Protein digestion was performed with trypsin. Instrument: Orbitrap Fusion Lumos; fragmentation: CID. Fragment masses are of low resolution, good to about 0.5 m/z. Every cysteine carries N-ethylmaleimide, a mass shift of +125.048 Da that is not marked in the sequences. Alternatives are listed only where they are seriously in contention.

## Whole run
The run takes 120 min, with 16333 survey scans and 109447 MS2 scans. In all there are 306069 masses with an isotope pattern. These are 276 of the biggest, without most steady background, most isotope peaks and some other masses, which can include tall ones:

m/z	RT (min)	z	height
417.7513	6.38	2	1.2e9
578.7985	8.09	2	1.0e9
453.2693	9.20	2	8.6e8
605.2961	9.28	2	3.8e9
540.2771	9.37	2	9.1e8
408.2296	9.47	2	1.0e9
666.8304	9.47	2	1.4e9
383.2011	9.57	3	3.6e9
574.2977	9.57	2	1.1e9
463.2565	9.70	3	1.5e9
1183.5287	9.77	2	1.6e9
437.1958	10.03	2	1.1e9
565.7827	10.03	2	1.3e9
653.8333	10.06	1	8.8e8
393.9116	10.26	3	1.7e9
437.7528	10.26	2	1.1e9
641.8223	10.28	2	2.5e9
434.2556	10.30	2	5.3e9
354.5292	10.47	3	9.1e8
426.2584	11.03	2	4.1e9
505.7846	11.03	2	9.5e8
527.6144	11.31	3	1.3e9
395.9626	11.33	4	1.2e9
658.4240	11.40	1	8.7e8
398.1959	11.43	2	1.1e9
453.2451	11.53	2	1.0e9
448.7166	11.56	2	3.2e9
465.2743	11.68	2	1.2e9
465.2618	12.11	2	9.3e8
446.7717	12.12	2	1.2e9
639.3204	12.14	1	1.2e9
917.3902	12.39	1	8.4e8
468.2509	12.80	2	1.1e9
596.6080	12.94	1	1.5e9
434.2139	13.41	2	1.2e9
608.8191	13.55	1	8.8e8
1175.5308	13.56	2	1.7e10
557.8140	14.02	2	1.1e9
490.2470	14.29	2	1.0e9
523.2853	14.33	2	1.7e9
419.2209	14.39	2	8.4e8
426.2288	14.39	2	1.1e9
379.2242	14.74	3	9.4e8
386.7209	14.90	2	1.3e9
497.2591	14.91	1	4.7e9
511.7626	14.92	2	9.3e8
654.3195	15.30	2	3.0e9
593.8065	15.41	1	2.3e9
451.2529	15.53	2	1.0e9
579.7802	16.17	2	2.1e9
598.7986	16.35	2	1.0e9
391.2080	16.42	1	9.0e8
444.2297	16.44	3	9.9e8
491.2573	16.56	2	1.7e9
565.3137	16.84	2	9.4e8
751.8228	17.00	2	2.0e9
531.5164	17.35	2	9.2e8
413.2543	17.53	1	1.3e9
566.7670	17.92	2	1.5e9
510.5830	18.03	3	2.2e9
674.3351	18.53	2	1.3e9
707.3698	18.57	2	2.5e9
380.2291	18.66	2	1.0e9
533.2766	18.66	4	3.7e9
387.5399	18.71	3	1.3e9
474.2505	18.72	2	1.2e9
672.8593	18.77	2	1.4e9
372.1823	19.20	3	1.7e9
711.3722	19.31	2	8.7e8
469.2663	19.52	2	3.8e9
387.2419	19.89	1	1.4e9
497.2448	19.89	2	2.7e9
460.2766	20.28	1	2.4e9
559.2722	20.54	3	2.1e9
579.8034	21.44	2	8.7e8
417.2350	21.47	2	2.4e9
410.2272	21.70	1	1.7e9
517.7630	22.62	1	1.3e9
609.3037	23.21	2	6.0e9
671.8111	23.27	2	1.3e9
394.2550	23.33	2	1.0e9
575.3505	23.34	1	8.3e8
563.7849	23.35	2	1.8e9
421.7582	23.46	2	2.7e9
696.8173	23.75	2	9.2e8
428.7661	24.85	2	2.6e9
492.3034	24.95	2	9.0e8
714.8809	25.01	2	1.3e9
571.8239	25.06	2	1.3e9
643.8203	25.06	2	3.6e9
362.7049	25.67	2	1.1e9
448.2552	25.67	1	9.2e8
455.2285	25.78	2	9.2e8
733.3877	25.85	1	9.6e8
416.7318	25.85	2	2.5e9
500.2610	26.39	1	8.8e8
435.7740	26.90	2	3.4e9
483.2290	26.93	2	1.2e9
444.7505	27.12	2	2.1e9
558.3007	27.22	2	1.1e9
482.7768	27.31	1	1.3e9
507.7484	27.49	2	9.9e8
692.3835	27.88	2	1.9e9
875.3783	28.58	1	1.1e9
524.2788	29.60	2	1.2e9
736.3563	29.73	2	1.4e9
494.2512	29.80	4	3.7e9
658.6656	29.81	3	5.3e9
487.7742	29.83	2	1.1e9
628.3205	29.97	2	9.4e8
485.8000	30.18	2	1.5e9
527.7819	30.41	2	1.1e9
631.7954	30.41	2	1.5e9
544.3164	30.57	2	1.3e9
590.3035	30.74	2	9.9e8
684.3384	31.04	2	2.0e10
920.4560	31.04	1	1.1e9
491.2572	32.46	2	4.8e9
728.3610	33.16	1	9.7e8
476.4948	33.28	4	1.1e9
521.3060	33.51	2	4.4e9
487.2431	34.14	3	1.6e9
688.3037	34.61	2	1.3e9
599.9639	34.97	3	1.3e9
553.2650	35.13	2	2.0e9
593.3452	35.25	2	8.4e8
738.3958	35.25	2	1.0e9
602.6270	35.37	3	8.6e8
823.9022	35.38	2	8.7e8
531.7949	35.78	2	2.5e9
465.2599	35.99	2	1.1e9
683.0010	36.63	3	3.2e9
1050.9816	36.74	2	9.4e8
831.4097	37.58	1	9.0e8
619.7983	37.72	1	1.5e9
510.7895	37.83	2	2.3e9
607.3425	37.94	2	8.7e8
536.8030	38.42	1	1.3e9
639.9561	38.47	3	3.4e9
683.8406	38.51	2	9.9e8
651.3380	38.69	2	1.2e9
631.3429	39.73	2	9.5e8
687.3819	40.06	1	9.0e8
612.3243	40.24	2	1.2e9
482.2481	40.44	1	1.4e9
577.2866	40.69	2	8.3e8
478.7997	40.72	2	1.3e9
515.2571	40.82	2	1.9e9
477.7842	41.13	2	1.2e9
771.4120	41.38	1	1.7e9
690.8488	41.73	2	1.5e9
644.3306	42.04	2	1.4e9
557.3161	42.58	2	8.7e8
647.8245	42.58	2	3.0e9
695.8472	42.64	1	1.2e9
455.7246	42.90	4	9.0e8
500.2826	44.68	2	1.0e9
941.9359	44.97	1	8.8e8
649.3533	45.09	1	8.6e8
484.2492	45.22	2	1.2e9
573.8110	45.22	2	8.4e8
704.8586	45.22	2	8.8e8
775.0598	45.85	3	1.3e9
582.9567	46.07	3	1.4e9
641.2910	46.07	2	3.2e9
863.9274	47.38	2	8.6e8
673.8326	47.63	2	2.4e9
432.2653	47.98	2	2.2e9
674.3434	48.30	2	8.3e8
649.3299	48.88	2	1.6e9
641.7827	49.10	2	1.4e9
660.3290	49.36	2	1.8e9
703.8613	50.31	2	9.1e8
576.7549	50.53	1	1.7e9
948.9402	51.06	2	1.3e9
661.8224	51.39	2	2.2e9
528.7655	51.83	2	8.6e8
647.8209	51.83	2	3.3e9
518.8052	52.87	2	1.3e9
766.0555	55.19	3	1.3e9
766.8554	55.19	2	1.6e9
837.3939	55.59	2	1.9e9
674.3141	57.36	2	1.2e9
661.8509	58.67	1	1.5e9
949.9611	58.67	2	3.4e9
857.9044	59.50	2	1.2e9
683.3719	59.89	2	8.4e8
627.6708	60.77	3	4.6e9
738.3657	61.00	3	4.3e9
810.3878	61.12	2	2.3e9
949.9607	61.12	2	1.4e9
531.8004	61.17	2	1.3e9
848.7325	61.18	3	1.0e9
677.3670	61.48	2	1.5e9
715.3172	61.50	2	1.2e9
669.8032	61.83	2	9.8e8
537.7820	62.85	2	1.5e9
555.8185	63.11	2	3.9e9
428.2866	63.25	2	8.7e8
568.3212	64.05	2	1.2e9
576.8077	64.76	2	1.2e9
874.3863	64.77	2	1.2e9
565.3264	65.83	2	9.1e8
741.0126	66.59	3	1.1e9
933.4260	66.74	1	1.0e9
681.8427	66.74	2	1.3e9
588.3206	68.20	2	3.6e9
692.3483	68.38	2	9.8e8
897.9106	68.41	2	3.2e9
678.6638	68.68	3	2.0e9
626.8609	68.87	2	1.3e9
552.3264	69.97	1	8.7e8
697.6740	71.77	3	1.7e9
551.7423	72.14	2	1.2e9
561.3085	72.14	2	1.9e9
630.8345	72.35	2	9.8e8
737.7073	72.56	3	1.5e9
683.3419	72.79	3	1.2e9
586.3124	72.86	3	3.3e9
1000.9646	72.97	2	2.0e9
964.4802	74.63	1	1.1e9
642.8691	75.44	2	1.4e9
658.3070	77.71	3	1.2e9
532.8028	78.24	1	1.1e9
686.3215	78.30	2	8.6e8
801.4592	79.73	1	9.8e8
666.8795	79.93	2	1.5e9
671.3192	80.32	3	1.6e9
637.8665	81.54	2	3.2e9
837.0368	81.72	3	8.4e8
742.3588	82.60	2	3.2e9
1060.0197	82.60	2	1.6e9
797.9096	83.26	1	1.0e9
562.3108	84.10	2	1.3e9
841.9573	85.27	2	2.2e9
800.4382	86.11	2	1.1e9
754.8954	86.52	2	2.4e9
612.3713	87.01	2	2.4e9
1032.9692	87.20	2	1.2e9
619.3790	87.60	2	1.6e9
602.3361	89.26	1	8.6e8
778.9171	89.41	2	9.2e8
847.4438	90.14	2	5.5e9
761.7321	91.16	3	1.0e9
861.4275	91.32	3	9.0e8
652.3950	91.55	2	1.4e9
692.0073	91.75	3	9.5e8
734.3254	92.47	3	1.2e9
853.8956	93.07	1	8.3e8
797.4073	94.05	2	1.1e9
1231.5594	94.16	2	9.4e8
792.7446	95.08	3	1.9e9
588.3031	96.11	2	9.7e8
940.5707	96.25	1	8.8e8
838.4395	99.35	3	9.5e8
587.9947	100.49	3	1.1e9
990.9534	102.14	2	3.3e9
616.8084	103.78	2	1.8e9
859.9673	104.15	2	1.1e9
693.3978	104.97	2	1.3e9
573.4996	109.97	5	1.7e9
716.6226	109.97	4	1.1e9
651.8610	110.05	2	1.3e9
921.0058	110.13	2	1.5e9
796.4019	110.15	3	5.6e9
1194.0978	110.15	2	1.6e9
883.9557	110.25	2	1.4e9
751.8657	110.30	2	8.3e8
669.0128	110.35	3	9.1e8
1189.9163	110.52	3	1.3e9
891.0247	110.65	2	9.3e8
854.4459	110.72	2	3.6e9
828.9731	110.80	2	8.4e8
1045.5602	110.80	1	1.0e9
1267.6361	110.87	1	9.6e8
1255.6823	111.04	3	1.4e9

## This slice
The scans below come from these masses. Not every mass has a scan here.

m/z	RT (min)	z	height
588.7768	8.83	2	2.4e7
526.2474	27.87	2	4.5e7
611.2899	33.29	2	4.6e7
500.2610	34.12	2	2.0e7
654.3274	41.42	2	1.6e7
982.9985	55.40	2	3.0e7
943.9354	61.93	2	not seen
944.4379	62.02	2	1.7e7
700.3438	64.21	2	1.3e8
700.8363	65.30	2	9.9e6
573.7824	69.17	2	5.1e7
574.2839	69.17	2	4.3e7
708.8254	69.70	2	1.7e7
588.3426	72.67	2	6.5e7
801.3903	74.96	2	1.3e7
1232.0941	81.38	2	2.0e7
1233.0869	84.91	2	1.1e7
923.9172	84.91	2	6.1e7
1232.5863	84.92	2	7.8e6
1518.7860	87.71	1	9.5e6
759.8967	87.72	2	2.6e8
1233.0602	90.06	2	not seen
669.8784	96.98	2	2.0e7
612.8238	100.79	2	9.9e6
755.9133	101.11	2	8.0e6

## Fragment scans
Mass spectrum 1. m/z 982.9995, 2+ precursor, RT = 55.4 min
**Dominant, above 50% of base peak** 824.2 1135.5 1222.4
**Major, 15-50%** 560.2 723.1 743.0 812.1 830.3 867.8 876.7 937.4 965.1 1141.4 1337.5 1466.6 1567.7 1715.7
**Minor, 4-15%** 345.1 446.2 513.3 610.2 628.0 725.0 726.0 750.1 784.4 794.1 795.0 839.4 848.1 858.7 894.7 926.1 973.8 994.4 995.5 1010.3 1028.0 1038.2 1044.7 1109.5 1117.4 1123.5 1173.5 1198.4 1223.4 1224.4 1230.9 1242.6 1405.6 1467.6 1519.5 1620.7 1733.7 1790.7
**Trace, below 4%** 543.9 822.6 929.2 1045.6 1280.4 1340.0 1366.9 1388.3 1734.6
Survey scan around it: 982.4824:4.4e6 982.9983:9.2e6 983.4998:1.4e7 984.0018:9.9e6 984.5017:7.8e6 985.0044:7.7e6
Explained peaks: 345.1 [y3], 446.2 [y4], 560.2 [y5], 610.2 [b6-H2O], 628.0 [b6], 723.1 [y6], 743.0 [b7], 784.4 [y14++], 812.1 [b8-H2O], 824.2 [y7], 830.3 [b8], 848.1 [y15++], 867.8 [y16-H2O++], 876.7 [y16++], 937.4 [y8], 973.8 [precursor-H2O++], 1010.3 [b10-H2O], 1117.4 [y10-H2O], 1123.5 [b11-H2O], 1135.5 [y10], 1141.4 [b11], 1222.4 [y11], 1223.4 [y11 13C], 1224.4 [b12-H2O], 1242.6 [b12], 1337.5 [y12], 1405.6 [b13], 1466.6 [y13], 1467.6 [y13 13C], 1519.5 [b14], 1567.7 [y14], 1620.7 [b15], 1715.7 [b16-H2O], 1733.7 [b16], 1790.7 [b17]
Leading candidate: IVGQTEDSPTLTYNTIGR, 99%

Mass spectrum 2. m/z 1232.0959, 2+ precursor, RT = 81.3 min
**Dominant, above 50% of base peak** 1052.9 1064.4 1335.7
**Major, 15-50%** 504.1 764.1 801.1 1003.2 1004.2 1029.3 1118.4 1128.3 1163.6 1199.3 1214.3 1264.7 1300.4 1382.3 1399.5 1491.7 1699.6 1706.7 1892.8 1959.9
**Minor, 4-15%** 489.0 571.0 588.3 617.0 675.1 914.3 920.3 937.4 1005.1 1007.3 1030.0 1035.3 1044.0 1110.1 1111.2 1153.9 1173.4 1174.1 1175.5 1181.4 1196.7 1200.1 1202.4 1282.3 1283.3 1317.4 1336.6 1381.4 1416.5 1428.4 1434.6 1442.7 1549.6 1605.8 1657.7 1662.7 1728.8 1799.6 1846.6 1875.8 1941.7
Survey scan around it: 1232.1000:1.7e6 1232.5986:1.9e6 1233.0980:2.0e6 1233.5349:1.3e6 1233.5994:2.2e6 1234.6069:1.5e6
Explained peaks: 504.1 [y5], 571.0 [b6], 617.0 [y6], 764.1 [y7], 920.3 [y9], 1007.3 [y10], 1029.3 [b11], 1044.0 [y22-H2O++], 1052.9 [y22++], 1064.4 [y11], 1111.2 [b12-NH3], 1118.4 [y23++], 1128.3 [b12], 1153.9 [y24++], 1163.6 [y12], 1181.4 [b13-H2O], 1199.3 [b13], 1264.7 [y13], 1282.3 [b14-H2O], 1300.4 [b14], 1317.4 [y14-H2O], 1335.7 [y14], 1336.6 [y14 13C], 1381.4 [b15-H2O], 1399.5 [b15], 1416.5 [y15-H2O], 1428.4 [a16], 1434.6 [y15], 1491.7 [y16], 1605.8 [y17], 1699.6 [b19], 1706.7 [y18], 1846.6 [b20], 1875.8 [y20-NH3], 1892.8 [y20], 1941.7 [b21-H2O], 1959.9 [b21]
Leading candidate: VGAMPDGETNGVATVGSGVFIGDNAK, 99%

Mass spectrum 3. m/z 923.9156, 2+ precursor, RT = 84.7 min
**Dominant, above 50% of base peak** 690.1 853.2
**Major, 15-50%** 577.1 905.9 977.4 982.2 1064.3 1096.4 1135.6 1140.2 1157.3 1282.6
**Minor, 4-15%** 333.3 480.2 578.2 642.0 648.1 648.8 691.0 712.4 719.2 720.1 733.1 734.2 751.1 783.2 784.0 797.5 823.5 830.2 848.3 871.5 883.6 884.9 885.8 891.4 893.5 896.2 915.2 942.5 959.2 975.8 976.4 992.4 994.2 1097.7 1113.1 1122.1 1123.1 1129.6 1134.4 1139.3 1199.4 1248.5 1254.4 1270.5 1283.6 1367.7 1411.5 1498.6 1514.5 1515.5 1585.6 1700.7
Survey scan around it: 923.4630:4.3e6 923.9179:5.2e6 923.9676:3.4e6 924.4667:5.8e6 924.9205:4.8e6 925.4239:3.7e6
Explained peaks: 480.2 [y4], 690.1 [y6], 691.0 [y6 13C], 733.1 [b6-H2O], 734.2 [b6-NH3], 751.1 [b6], 853.2 [y7], 982.2 [y8], 994.2 [b8], 1096.4 [y9], 1139.3 [b9-H2O], 1140.2 [b9-NH3], 1157.3 [b9], 1254.4 [b10], 1282.6 [y10], 1283.6 [y10 13C], 1411.5 [y11], 1498.6 [y12], 1514.5 [b12], 1515.5 [b12 13C], 1585.6 [b13], 1700.7 [b14]
Leading candidate: FSNSEWNEYPLFADK, 99%

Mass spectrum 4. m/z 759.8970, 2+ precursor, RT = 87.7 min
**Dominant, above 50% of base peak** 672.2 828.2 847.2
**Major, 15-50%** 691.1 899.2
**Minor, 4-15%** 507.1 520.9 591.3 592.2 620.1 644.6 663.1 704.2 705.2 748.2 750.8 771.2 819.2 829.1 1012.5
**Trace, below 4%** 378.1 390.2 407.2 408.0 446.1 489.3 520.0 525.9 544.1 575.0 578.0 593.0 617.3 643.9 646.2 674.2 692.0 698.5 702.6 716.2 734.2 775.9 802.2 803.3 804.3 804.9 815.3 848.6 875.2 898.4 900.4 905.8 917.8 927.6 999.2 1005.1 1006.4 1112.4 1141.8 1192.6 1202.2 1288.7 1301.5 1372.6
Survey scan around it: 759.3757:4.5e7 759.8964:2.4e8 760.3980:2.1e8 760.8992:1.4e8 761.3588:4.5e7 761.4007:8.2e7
Explained peaks: 507.1 [b4], 592.2 [a5], 620.1 [b5], 644.6 [y12++], 663.1 [a6], 672.2 [y6], 691.1 [b6], 692.0 [b6 13C], 748.2 [b7], 750.8 [precursor-H2O++], 771.2 [y7], 819.2 [a8], 828.2 [y8], 847.2 [b8], 899.2 [y9], 900.4 [y9 13C], 1012.5 [y10], 1288.7 [y12], 1301.5 [b12]
Leading candidate: VMFEIAGVPEEVAK, 99%

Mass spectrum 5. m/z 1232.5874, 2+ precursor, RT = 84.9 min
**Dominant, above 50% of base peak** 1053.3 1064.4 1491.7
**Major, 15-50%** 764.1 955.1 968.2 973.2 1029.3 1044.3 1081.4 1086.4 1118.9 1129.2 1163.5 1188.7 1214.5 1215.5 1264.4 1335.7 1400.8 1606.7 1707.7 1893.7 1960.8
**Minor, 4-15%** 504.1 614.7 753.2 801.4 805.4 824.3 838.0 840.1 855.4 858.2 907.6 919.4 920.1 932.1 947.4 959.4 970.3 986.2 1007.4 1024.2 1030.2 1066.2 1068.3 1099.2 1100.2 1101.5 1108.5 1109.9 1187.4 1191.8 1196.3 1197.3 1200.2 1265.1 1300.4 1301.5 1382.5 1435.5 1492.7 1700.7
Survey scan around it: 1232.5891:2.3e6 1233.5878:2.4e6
Against scan 2, this peptide measures about 0.98 Da heavier. Shared peaks include scan 2's y7, y10, y11, y12, y13, y14, y16 and y22++.
Explained peaks: 504.1 [y5], 764.1 [y7], 840.1 [b9-H2O], 858.2 [b9], 919.4 [y19++], 947.4 [y20++], 955.1 [b10-H2O], 973.2 [b10], 1007.4 [y10], 1053.3 [y22++], 1064.4 [y11], 1101.5 [a12], 1109.9 [y23-H2O++], 1118.9 [y23++], 1129.2 [b12], 1163.5 [y12], 1200.2 [b13], 1264.4 [y13], 1301.5 [b14], 1335.7 [y14], 1382.5 [b15-H2O], 1491.7 [y16], 1492.7 [y16 13C], 1606.7 [y17], 1700.7 [b19], 1707.7 [y18], 1893.7 [y20], 1960.8 [b21]
Leading candidate: VGAMPDGETN[+0.9840]GVATVGSGVFIGDNAK, 98%

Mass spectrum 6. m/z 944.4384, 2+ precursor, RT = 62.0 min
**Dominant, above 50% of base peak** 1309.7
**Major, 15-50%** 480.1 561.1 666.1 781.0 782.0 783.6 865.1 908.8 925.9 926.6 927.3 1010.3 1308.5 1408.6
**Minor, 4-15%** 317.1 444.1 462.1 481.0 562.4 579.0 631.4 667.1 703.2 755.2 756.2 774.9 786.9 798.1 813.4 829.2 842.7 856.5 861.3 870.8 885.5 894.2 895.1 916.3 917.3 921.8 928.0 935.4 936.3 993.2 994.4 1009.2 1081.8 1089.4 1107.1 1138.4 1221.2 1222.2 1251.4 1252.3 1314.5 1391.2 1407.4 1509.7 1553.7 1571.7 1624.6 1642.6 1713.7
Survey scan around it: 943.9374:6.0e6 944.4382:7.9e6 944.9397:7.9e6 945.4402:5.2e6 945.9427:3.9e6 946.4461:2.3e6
Explained peaks: 317.1 [y3], 480.1 [y4 or b5], 561.1 [b6-H2O], 579.0 [b6], 666.1 [y5], 755.2 [y13++], 781.0 [y6], 783.6 [y14++], 856.5 [y15-H2O++], 861.3 [b9-H2O], 865.1 [y15++], 894.2 [y7], 908.8 [y16++], 935.4 [precursor-H2O++], 994.4 [b10], 1009.2 [y8], 1089.4 [b11-H2O], 1138.4 [y9], 1222.2 [b12], 1252.3 [y10], 1309.7 [y11], 1408.6 [y12 or b13], 1509.7 [y13], 1553.7 [b14-H2O], 1624.6 [b15-H2O], 1642.6 [b15], 1713.7 [b16]
Leading candidate: ASYGTVGNQ[+0.9840]DIDWYAAR, 50%; alternatively ASYGTVGN[+0.9840]QDIDWYAAR, 25%; alternatively ASYGTVGNQDIDWYAAR as its M+1 isotope, 15%
A deamidated peptide is hard to tell from a heavier isotope of the unmodified one.

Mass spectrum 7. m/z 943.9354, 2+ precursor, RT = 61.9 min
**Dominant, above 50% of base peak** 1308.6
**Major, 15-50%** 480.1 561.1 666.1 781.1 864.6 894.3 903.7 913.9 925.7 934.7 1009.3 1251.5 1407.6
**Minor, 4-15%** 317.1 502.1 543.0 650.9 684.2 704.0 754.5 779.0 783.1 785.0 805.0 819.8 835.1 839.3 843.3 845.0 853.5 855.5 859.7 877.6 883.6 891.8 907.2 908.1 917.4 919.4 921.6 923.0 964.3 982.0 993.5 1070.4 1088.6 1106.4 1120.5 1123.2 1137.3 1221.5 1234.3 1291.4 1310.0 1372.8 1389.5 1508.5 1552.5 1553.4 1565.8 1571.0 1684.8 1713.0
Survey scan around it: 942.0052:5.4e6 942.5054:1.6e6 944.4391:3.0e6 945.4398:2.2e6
Explained peaks: 317.1 [y3], 480.1 [b5 or y4], 561.1 [b6-H2O], 666.1 [y5], 781.1 [y6], 864.6 [y15++], 894.3 [y7], 934.7 [precursor-H2O++], 993.5 [b10], 1009.3 [y8], 1088.6 [b11-H2O], 1106.4 [b11], 1120.5 [y9-NH3], 1137.3 [y9], 1221.5 [b12], 1234.3 [y10-NH3], 1251.5 [y10], 1291.4 [y11-NH3], 1308.6 [y11], 1407.6 [y12], 1508.5 [y13], 1552.5 [b14-H2O], 1553.4 [b14-NH3], 1565.8 [y14]
Leading candidate: ASYGTVGNQDIDWYAAR, 99%

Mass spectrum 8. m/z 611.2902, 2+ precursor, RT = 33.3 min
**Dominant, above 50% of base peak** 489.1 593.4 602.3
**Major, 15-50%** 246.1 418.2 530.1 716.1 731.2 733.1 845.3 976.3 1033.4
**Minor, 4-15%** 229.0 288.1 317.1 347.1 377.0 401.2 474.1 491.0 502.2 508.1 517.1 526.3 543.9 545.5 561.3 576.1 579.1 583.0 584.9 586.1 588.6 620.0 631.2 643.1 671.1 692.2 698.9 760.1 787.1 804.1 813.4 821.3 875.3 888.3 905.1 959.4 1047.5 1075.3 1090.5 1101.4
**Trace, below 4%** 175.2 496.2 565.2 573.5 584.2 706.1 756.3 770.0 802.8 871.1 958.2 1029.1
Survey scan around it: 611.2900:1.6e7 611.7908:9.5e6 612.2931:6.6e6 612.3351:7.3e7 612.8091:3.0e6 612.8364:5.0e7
Explained peaks: 175.2 [y1], 246.1 [y2 or b2], 317.1 [y3], 377.0 [b3], 401.2 [y4-NH3], 418.2 [y4], 474.1 [b4-NH3], 489.1 [y5], 491.0 [b4], 545.5 [y10++], 620.0 [b5], 716.1 [b6-NH3], 731.2 [y7], 733.1 [b6], 787.1 [b7-NH3], 804.1 [b7], 845.3 [y8], 888.3 [b8-NH3], 905.1 [b8], 959.4 [b9-NH3 or y9-NH3], 976.3 [y9], 1047.5 [b10], 1090.5 [y10]
Leading candidate: MNMNEIATAAR, 99%

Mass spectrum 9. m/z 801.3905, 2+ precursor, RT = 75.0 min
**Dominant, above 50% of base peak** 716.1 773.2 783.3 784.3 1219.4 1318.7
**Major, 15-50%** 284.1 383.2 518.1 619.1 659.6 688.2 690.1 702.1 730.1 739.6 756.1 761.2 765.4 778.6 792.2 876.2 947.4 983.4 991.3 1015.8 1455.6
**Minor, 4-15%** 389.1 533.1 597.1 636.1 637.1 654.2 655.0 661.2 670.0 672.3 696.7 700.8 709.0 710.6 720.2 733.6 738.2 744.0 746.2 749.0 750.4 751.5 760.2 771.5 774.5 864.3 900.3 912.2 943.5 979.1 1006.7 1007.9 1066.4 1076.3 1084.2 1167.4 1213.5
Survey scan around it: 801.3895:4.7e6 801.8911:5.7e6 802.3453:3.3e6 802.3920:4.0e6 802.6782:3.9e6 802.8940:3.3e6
Explained peaks: 284.1 [b3], 383.2 [b4], 389.1 [y3], 518.1 [y4], 619.1 [y5], 672.3 [y6-H2O], 690.1 [y6], 716.1 [y12++], 761.2 [y7], 773.2 [y13++], 792.2 [precursor-H2O++], 876.2 [y8], 912.2 [b8], 983.4 [b9], 991.3 [y9], 1066.4 [b10-H2O], 1213.5 [b11], 1219.4 [y10], 1318.7 [y11], 1455.6 [b13]
Leading candidate: GIIVCDDAATEELK, 99%

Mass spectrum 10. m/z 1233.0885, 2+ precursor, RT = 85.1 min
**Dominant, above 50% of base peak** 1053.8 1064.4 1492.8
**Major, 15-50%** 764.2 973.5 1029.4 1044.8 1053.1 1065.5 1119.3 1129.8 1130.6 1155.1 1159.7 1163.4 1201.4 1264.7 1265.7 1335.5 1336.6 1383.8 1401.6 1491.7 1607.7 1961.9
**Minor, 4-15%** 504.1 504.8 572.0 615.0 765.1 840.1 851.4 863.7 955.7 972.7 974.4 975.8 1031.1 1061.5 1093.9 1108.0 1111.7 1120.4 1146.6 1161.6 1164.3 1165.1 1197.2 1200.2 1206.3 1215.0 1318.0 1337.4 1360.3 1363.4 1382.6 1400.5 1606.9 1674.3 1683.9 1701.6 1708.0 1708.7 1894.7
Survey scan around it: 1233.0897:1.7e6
Explained peaks: 504.1 [y5], 764.2 [y7], 765.1 [y7 13C], 840.1 [b9-H2O], 973.5 [b10], 974.4 [b10 13C], 1053.8 [y22++], 1064.4 [y11], 1065.5 [y11 13C], 1119.3 [y23++], 1163.4 [y12], 1164.3 [y12 13C], 1264.7 [y13], 1335.5 [y14], 1336.6 [y14 13C], 1382.6 [b15-H2O], 1400.5 [b15], 1491.7 [y16], 1606.9 [y17], 1683.9 [b19-NH3], 1708.0 [y18]
Leading candidate: VGAMPDGETN[+0.9840]GVATVGSGVFIGDNAK as its M+1 isotope, 90%

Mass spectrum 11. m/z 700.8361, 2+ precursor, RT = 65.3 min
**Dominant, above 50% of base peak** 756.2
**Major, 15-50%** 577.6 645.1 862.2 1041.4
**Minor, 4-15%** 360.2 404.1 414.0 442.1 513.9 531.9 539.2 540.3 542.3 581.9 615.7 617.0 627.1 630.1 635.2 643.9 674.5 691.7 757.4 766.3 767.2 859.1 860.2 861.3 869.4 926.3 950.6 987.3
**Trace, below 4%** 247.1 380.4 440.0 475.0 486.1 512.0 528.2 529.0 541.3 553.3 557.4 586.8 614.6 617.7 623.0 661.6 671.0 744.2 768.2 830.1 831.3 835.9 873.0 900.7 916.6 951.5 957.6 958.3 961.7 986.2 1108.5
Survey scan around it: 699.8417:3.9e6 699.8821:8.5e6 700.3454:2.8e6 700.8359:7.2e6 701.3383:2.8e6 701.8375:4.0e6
Explained peaks: 247.1 [b2], 414.0 [y4], 475.0 [b4], 513.9 [b5-H2O], 528.2 [y5], 531.9 [b5], 577.6 [y11++], 627.1 [b6-H2O], 635.2 [y12++], 645.1 [b6], 691.7 [precursor-H2O++], 756.2 [y7], 869.4 [y8], 926.3 [y9], 987.3 [b9], 1041.4 [y10]
Leading candidate: MDIN[+0.9840]GLPMNPAAR, 99%

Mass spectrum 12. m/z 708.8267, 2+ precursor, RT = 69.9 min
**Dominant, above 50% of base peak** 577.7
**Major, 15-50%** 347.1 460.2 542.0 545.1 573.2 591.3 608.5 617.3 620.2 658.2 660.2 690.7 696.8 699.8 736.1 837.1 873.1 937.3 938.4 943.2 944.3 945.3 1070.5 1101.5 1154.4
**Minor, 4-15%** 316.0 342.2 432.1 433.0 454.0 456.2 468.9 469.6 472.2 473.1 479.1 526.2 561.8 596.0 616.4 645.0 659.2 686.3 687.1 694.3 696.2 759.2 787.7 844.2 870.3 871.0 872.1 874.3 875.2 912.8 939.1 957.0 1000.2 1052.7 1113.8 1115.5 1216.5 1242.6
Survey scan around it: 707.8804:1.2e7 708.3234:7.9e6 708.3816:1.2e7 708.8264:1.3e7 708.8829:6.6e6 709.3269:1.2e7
Explained peaks: 316.0 [b2], 347.1 [y3], 460.2 [y4], 573.2 [y5], 699.8 [precursor-H2O++], 844.2 [b6], 1070.5 [b8], 1101.5 [y9], 1242.6 [b10]
Leading candidate: SCTYTYLLGDR, 99%

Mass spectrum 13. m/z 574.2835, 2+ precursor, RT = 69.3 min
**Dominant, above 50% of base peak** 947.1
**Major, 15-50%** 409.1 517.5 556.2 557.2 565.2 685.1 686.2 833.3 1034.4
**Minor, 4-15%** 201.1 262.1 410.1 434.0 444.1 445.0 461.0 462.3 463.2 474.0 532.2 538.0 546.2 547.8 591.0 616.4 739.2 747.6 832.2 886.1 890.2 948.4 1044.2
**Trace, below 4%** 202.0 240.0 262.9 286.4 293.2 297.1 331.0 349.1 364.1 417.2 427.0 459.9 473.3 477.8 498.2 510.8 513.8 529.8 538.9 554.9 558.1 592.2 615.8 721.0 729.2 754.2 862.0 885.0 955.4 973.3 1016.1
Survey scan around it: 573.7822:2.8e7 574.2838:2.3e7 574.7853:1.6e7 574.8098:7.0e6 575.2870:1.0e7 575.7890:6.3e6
Explained peaks: 201.1 [b2], 240.0 [b3-H2O], 262.1 [y2], 297.1 [b4-H2O], 409.1 [y3], 410.1 [y3 13C], 444.1 [b5-H2O], 462.3 [b5], 474.0 [y8++], 517.5 [y9++], 556.2 [y4], 565.2 [precursor-H2O++], 685.1 [y5]
Leading candidate: LSGGFEFFSR as its M+1 isotope, 99%

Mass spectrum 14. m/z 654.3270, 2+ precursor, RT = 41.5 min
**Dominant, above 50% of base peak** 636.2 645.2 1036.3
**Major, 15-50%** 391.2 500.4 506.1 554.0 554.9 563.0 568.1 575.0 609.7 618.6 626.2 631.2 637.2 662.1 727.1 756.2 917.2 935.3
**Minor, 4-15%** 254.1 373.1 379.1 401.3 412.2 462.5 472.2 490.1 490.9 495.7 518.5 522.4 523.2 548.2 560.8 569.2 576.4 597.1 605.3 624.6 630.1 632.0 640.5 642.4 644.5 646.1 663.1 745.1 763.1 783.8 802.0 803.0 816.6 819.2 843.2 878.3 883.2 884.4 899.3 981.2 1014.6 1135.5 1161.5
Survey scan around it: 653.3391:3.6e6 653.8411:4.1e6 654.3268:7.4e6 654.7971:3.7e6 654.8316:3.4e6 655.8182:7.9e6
Explained peaks: 391.2 [y3], 506.1 [y4], 563.0 [y5], 568.1 [y11++], 618.6 [y12++], 645.2 [precursor-H2O++], 662.1 [y6], 663.1 [y6 13C], 727.1 [b8-H2O], 745.1 [b8], 763.1 [y7], 802.0 [b9], 878.3 [y8], 917.2 [b10], 935.3 [y9], 1036.3 [y10], 1135.5 [y11], 1161.5 [b12]
Leading candidate: ATVTGDTVGDPFK, 99%

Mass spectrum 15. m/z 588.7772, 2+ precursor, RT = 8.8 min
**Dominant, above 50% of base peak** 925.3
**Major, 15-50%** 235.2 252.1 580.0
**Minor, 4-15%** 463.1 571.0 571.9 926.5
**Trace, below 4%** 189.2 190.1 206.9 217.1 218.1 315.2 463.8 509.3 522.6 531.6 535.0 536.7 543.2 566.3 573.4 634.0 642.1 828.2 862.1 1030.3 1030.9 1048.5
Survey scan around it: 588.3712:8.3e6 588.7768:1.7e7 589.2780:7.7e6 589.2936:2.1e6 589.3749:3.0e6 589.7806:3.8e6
Explained peaks: 235.2 [b2-NH3], 252.1 [b2], 463.1 [y8++], 522.6 [y9-H2O++], 531.6 [y9++], 535.0 [b5], 543.2 [y4], 580.0 [precursor-H2O++], 642.1 [y5], 828.2 [y7], 862.1 [b7], 925.3 [y8], 1030.3 [b9]
Leading candidate: NHPGEVCPAK, 99%

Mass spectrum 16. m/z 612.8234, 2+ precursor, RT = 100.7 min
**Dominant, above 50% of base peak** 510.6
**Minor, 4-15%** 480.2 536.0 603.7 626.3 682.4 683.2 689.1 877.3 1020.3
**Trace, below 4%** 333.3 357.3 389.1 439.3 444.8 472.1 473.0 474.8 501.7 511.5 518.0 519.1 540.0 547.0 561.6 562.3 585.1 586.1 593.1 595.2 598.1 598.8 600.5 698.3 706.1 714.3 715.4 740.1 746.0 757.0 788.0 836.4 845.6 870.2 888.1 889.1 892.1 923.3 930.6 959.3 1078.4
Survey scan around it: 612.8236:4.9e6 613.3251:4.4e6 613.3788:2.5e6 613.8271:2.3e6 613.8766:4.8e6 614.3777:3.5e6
Explained peaks: 510.6 [y9++], 519.1 [y4], 536.0 [b5], 603.7 [precursor-H2O++], 689.1 [y6], 1020.3 [y9]
Leading candidate: GFPSFGIWSVK, 95%

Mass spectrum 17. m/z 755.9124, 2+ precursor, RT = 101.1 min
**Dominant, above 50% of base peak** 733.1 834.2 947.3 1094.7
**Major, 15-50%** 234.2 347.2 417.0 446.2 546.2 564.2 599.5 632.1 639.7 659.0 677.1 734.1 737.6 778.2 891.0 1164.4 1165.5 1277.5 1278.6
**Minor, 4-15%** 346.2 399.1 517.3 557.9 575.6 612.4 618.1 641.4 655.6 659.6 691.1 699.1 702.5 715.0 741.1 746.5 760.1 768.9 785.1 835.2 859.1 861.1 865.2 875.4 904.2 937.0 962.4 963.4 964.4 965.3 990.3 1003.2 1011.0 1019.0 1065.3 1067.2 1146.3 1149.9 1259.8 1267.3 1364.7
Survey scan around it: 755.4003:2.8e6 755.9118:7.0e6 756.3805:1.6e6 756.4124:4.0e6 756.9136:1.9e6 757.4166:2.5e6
Explained peaks: 234.2 [y2], 346.2 [b3], 347.2 [y3], 399.1 [b4-H2O], 417.0 [b4], 446.2 [y4], 517.3 [y5], 546.2 [b5-H2O], 564.2 [b5], 632.1 [y6], 639.7 [y12++], 677.1 [b6], 733.1 [y7], 734.1 [y7 13C], 760.1 [b7-H2O], 778.2 [b7], 834.2 [y8], 835.2 [y8 13C], 947.3 [y9], 1065.3 [b10], 1094.7 [y10], 1146.3 [b11-H2O], 1164.4 [b11], 1165.5 [y11], 1277.5 [b12], 1278.6 [y12], 1364.7 [b13]
Leading candidate: TMLAFITTDAVISK, 99%

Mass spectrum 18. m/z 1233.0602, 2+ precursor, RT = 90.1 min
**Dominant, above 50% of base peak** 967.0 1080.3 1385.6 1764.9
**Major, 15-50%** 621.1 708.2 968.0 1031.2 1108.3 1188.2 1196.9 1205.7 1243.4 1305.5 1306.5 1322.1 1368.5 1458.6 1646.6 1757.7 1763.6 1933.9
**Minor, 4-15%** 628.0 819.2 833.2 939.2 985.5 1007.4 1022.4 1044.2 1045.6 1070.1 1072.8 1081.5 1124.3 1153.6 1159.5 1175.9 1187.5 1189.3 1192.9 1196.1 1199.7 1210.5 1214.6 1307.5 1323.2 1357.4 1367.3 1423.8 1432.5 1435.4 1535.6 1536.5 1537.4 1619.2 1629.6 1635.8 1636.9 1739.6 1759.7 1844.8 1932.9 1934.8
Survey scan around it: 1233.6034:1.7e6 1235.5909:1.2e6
Explained peaks: 621.1 [y5], 708.2 [y6], 819.2 [b7], 1007.4 [b9], 1080.3 [y9], 1081.5 [y9 13C], 1108.3 [b10], 1243.4 [y10], 1368.5 [b12-NH3], 1385.6 [b12], 1458.6 [y12], 1629.6 [b14], 1646.6 [y14], 1739.6 [b15-H2O], 1757.7 [b15], 1759.7 [y15], 1844.8 [b16]
Leading candidate: VYQGEELGMTNYPFQSPSDFR, 90%

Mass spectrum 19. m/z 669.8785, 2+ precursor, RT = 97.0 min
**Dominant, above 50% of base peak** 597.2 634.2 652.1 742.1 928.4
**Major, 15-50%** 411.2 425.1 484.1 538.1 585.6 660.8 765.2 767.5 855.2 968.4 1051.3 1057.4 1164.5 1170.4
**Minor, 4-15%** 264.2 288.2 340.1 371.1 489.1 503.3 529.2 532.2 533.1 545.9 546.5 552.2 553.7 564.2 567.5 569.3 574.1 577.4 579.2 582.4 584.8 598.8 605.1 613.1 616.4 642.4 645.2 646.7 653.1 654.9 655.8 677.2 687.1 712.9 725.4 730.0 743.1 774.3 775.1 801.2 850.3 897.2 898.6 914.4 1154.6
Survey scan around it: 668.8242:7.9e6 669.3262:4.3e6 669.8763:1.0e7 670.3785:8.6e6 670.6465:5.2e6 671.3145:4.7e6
Explained peaks: 288.2 [y2], 411.2 [b4], 425.1 [y3], 529.2 [y8++], 538.1 [y4], 574.1 [b5], 585.6 [y9++], 634.2 [y10++], 652.1 [y5], 653.1 [y5 13C], 660.8 [precursor-H2O++], 687.1 [b6], 765.2 [y6], 801.2 [b7], 914.4 [b8], 928.4 [y7], 1051.3 [b9], 1057.4 [y8], 1164.5 [b10], 1170.4 [y9]
Leading candidate: APLEYINLHIR, 99%

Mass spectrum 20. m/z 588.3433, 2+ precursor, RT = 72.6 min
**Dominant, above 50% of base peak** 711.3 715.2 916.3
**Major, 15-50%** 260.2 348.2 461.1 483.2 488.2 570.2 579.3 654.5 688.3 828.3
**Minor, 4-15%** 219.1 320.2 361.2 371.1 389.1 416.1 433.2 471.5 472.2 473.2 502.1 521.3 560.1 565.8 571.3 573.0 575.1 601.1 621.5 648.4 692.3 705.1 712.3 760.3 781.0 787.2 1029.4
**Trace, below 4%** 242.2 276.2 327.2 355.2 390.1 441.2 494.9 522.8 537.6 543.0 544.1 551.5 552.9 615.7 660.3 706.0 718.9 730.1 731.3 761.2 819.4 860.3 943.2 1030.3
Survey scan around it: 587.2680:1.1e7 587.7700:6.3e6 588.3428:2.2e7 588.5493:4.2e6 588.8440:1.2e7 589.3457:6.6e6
Explained peaks: 260.2 [y2], 348.2 [b3], 371.1 [y3-H2O], 389.1 [y3], 390.1 [y3 13C], 433.2 [a4], 461.1 [b4], 483.2 [y8++], 488.2 [y4], 575.1 [b5], 579.3 [precursor-H2O++], 601.1 [y5], 660.3 [a6], 688.3 [b6], 715.2 [y6], 787.2 [b7], 828.3 [y7], 916.3 [b8], 1029.4 [b9], 1030.3 [b9 13C]
Leading candidate: [-17.0265]-QVHINIVEIK, 99%

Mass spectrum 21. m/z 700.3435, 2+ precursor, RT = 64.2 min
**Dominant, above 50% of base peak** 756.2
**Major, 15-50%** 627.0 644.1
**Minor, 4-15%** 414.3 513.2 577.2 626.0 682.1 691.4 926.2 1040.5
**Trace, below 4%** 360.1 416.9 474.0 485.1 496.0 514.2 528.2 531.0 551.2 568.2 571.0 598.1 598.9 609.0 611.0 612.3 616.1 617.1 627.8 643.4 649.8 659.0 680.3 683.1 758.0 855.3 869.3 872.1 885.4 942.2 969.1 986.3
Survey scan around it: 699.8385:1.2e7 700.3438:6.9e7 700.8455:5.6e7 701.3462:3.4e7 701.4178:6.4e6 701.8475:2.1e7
Compared with scan 11, this peptide measures about 0.99 Da lighter. Recurring here: that scan's y4, y5, y7, y8, y9 and y11++.
Explained peaks: 414.3 [y4], 474.0 [b4], 513.2 [b5-H2O], 528.2 [y5], 531.0 [b5], 577.2 [y11++], 616.1 [a6], 627.0 [b6-NH3], 627.8 [b6-NH3 13C], 644.1 [b6], 691.4 [precursor-H2O++], 756.2 [y7], 869.3 [y8], 872.1 [b8], 926.2 [y9], 986.3 [b9], 1040.5 [y10]
Leading candidate: MDINGLPMNPAAR, 99%

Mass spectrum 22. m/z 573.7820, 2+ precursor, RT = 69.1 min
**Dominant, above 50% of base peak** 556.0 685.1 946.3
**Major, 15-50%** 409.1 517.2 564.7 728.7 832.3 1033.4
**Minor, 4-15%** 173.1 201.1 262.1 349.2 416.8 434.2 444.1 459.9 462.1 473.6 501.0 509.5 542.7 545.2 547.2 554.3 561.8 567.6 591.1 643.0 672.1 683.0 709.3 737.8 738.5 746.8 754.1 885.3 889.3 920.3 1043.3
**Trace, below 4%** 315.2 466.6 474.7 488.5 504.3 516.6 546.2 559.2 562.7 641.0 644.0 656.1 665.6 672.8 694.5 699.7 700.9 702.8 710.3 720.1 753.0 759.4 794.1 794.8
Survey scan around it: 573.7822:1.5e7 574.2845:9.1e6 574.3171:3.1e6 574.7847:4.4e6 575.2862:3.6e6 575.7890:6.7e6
Explained peaks: 173.1 [a2], 201.1 [b2], 262.1 [y2], 315.2 [b4], 409.1 [y3], 444.1 [b5-H2O], 462.1 [b5], 473.6 [y8++], 517.2 [y9++], 556.0 [y4], 564.7 [precursor-H2O++], 591.1 [b6], 685.1 [y5], 832.3 [y6], 885.3 [b8], 889.3 [y7], 946.3 [y8], 1033.4 [y9]
Leading candidate: LSGGFEFFSR, 99%

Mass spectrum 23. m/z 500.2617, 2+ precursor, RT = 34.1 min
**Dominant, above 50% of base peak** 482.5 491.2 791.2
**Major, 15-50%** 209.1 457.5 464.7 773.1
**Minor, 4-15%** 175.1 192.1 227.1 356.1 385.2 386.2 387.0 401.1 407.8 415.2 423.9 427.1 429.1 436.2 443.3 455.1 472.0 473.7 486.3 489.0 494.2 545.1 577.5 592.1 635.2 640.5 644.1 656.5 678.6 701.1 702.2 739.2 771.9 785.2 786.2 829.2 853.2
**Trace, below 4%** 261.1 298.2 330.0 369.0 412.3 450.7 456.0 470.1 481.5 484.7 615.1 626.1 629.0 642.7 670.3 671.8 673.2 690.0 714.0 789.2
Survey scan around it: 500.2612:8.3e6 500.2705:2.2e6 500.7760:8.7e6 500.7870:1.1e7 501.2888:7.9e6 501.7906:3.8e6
Explained peaks: 209.1 [b2], 261.1 [y2], 356.1 [b3], 455.1 [b4], 456.0 [b4 13C], 464.7 [y7++], 491.2 [precursor-H2O++], 545.1 [y4], 592.1 [b5], 644.1 [y5], 739.2 [b6], 791.2 [y6], 853.2 [b7]
Leading candidate: AHFVHFNK, 99%

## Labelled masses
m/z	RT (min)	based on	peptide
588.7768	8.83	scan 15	NHPGEVCPAK
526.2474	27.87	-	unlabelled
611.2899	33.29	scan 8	MNMNEIATAAR
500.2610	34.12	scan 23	AHFVHFNK
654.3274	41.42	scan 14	ATVTGDTVGDPFK
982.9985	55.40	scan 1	IVGQTEDSPTLTYNTIGR
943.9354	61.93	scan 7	ASYGTVGNQDIDWYAAR
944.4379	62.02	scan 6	ASYGTVGNQ[+0.9840]DIDWYAAR (uncertain)
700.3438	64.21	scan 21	MDINGLPMNPAAR
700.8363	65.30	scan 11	MDIN[+0.9840]GLPMNPAAR
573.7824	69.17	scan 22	LSGGFEFFSR
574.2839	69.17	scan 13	LSGGFEFFSR as its M+1 isotope
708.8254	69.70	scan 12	SCTYTYLLGDR
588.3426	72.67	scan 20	[-17.0265]-QVHINIVEIK
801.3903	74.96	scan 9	GIIVCDDAATEELK
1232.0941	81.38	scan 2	VGAMPDGETNGVATVGSGVFIGDNAK
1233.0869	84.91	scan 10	VGAMPDGETN[+0.9840]GVATVGSGVFIGDNAK as its M+1 isotope
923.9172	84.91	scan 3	FSNSEWNEYPLFADK
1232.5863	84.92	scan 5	VGAMPDGETN[+0.9840]GVATVGSGVFIGDNAK
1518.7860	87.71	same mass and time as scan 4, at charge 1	VMFEIAGVPEEVAK
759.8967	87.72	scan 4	VMFEIAGVPEEVAK
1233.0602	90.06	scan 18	VYQGEELGMTNYPFQSPSDFR
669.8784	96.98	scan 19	APLEYINLHIR
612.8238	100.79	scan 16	GFPSFGIWSVK
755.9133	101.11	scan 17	TMLAFITTDAVISK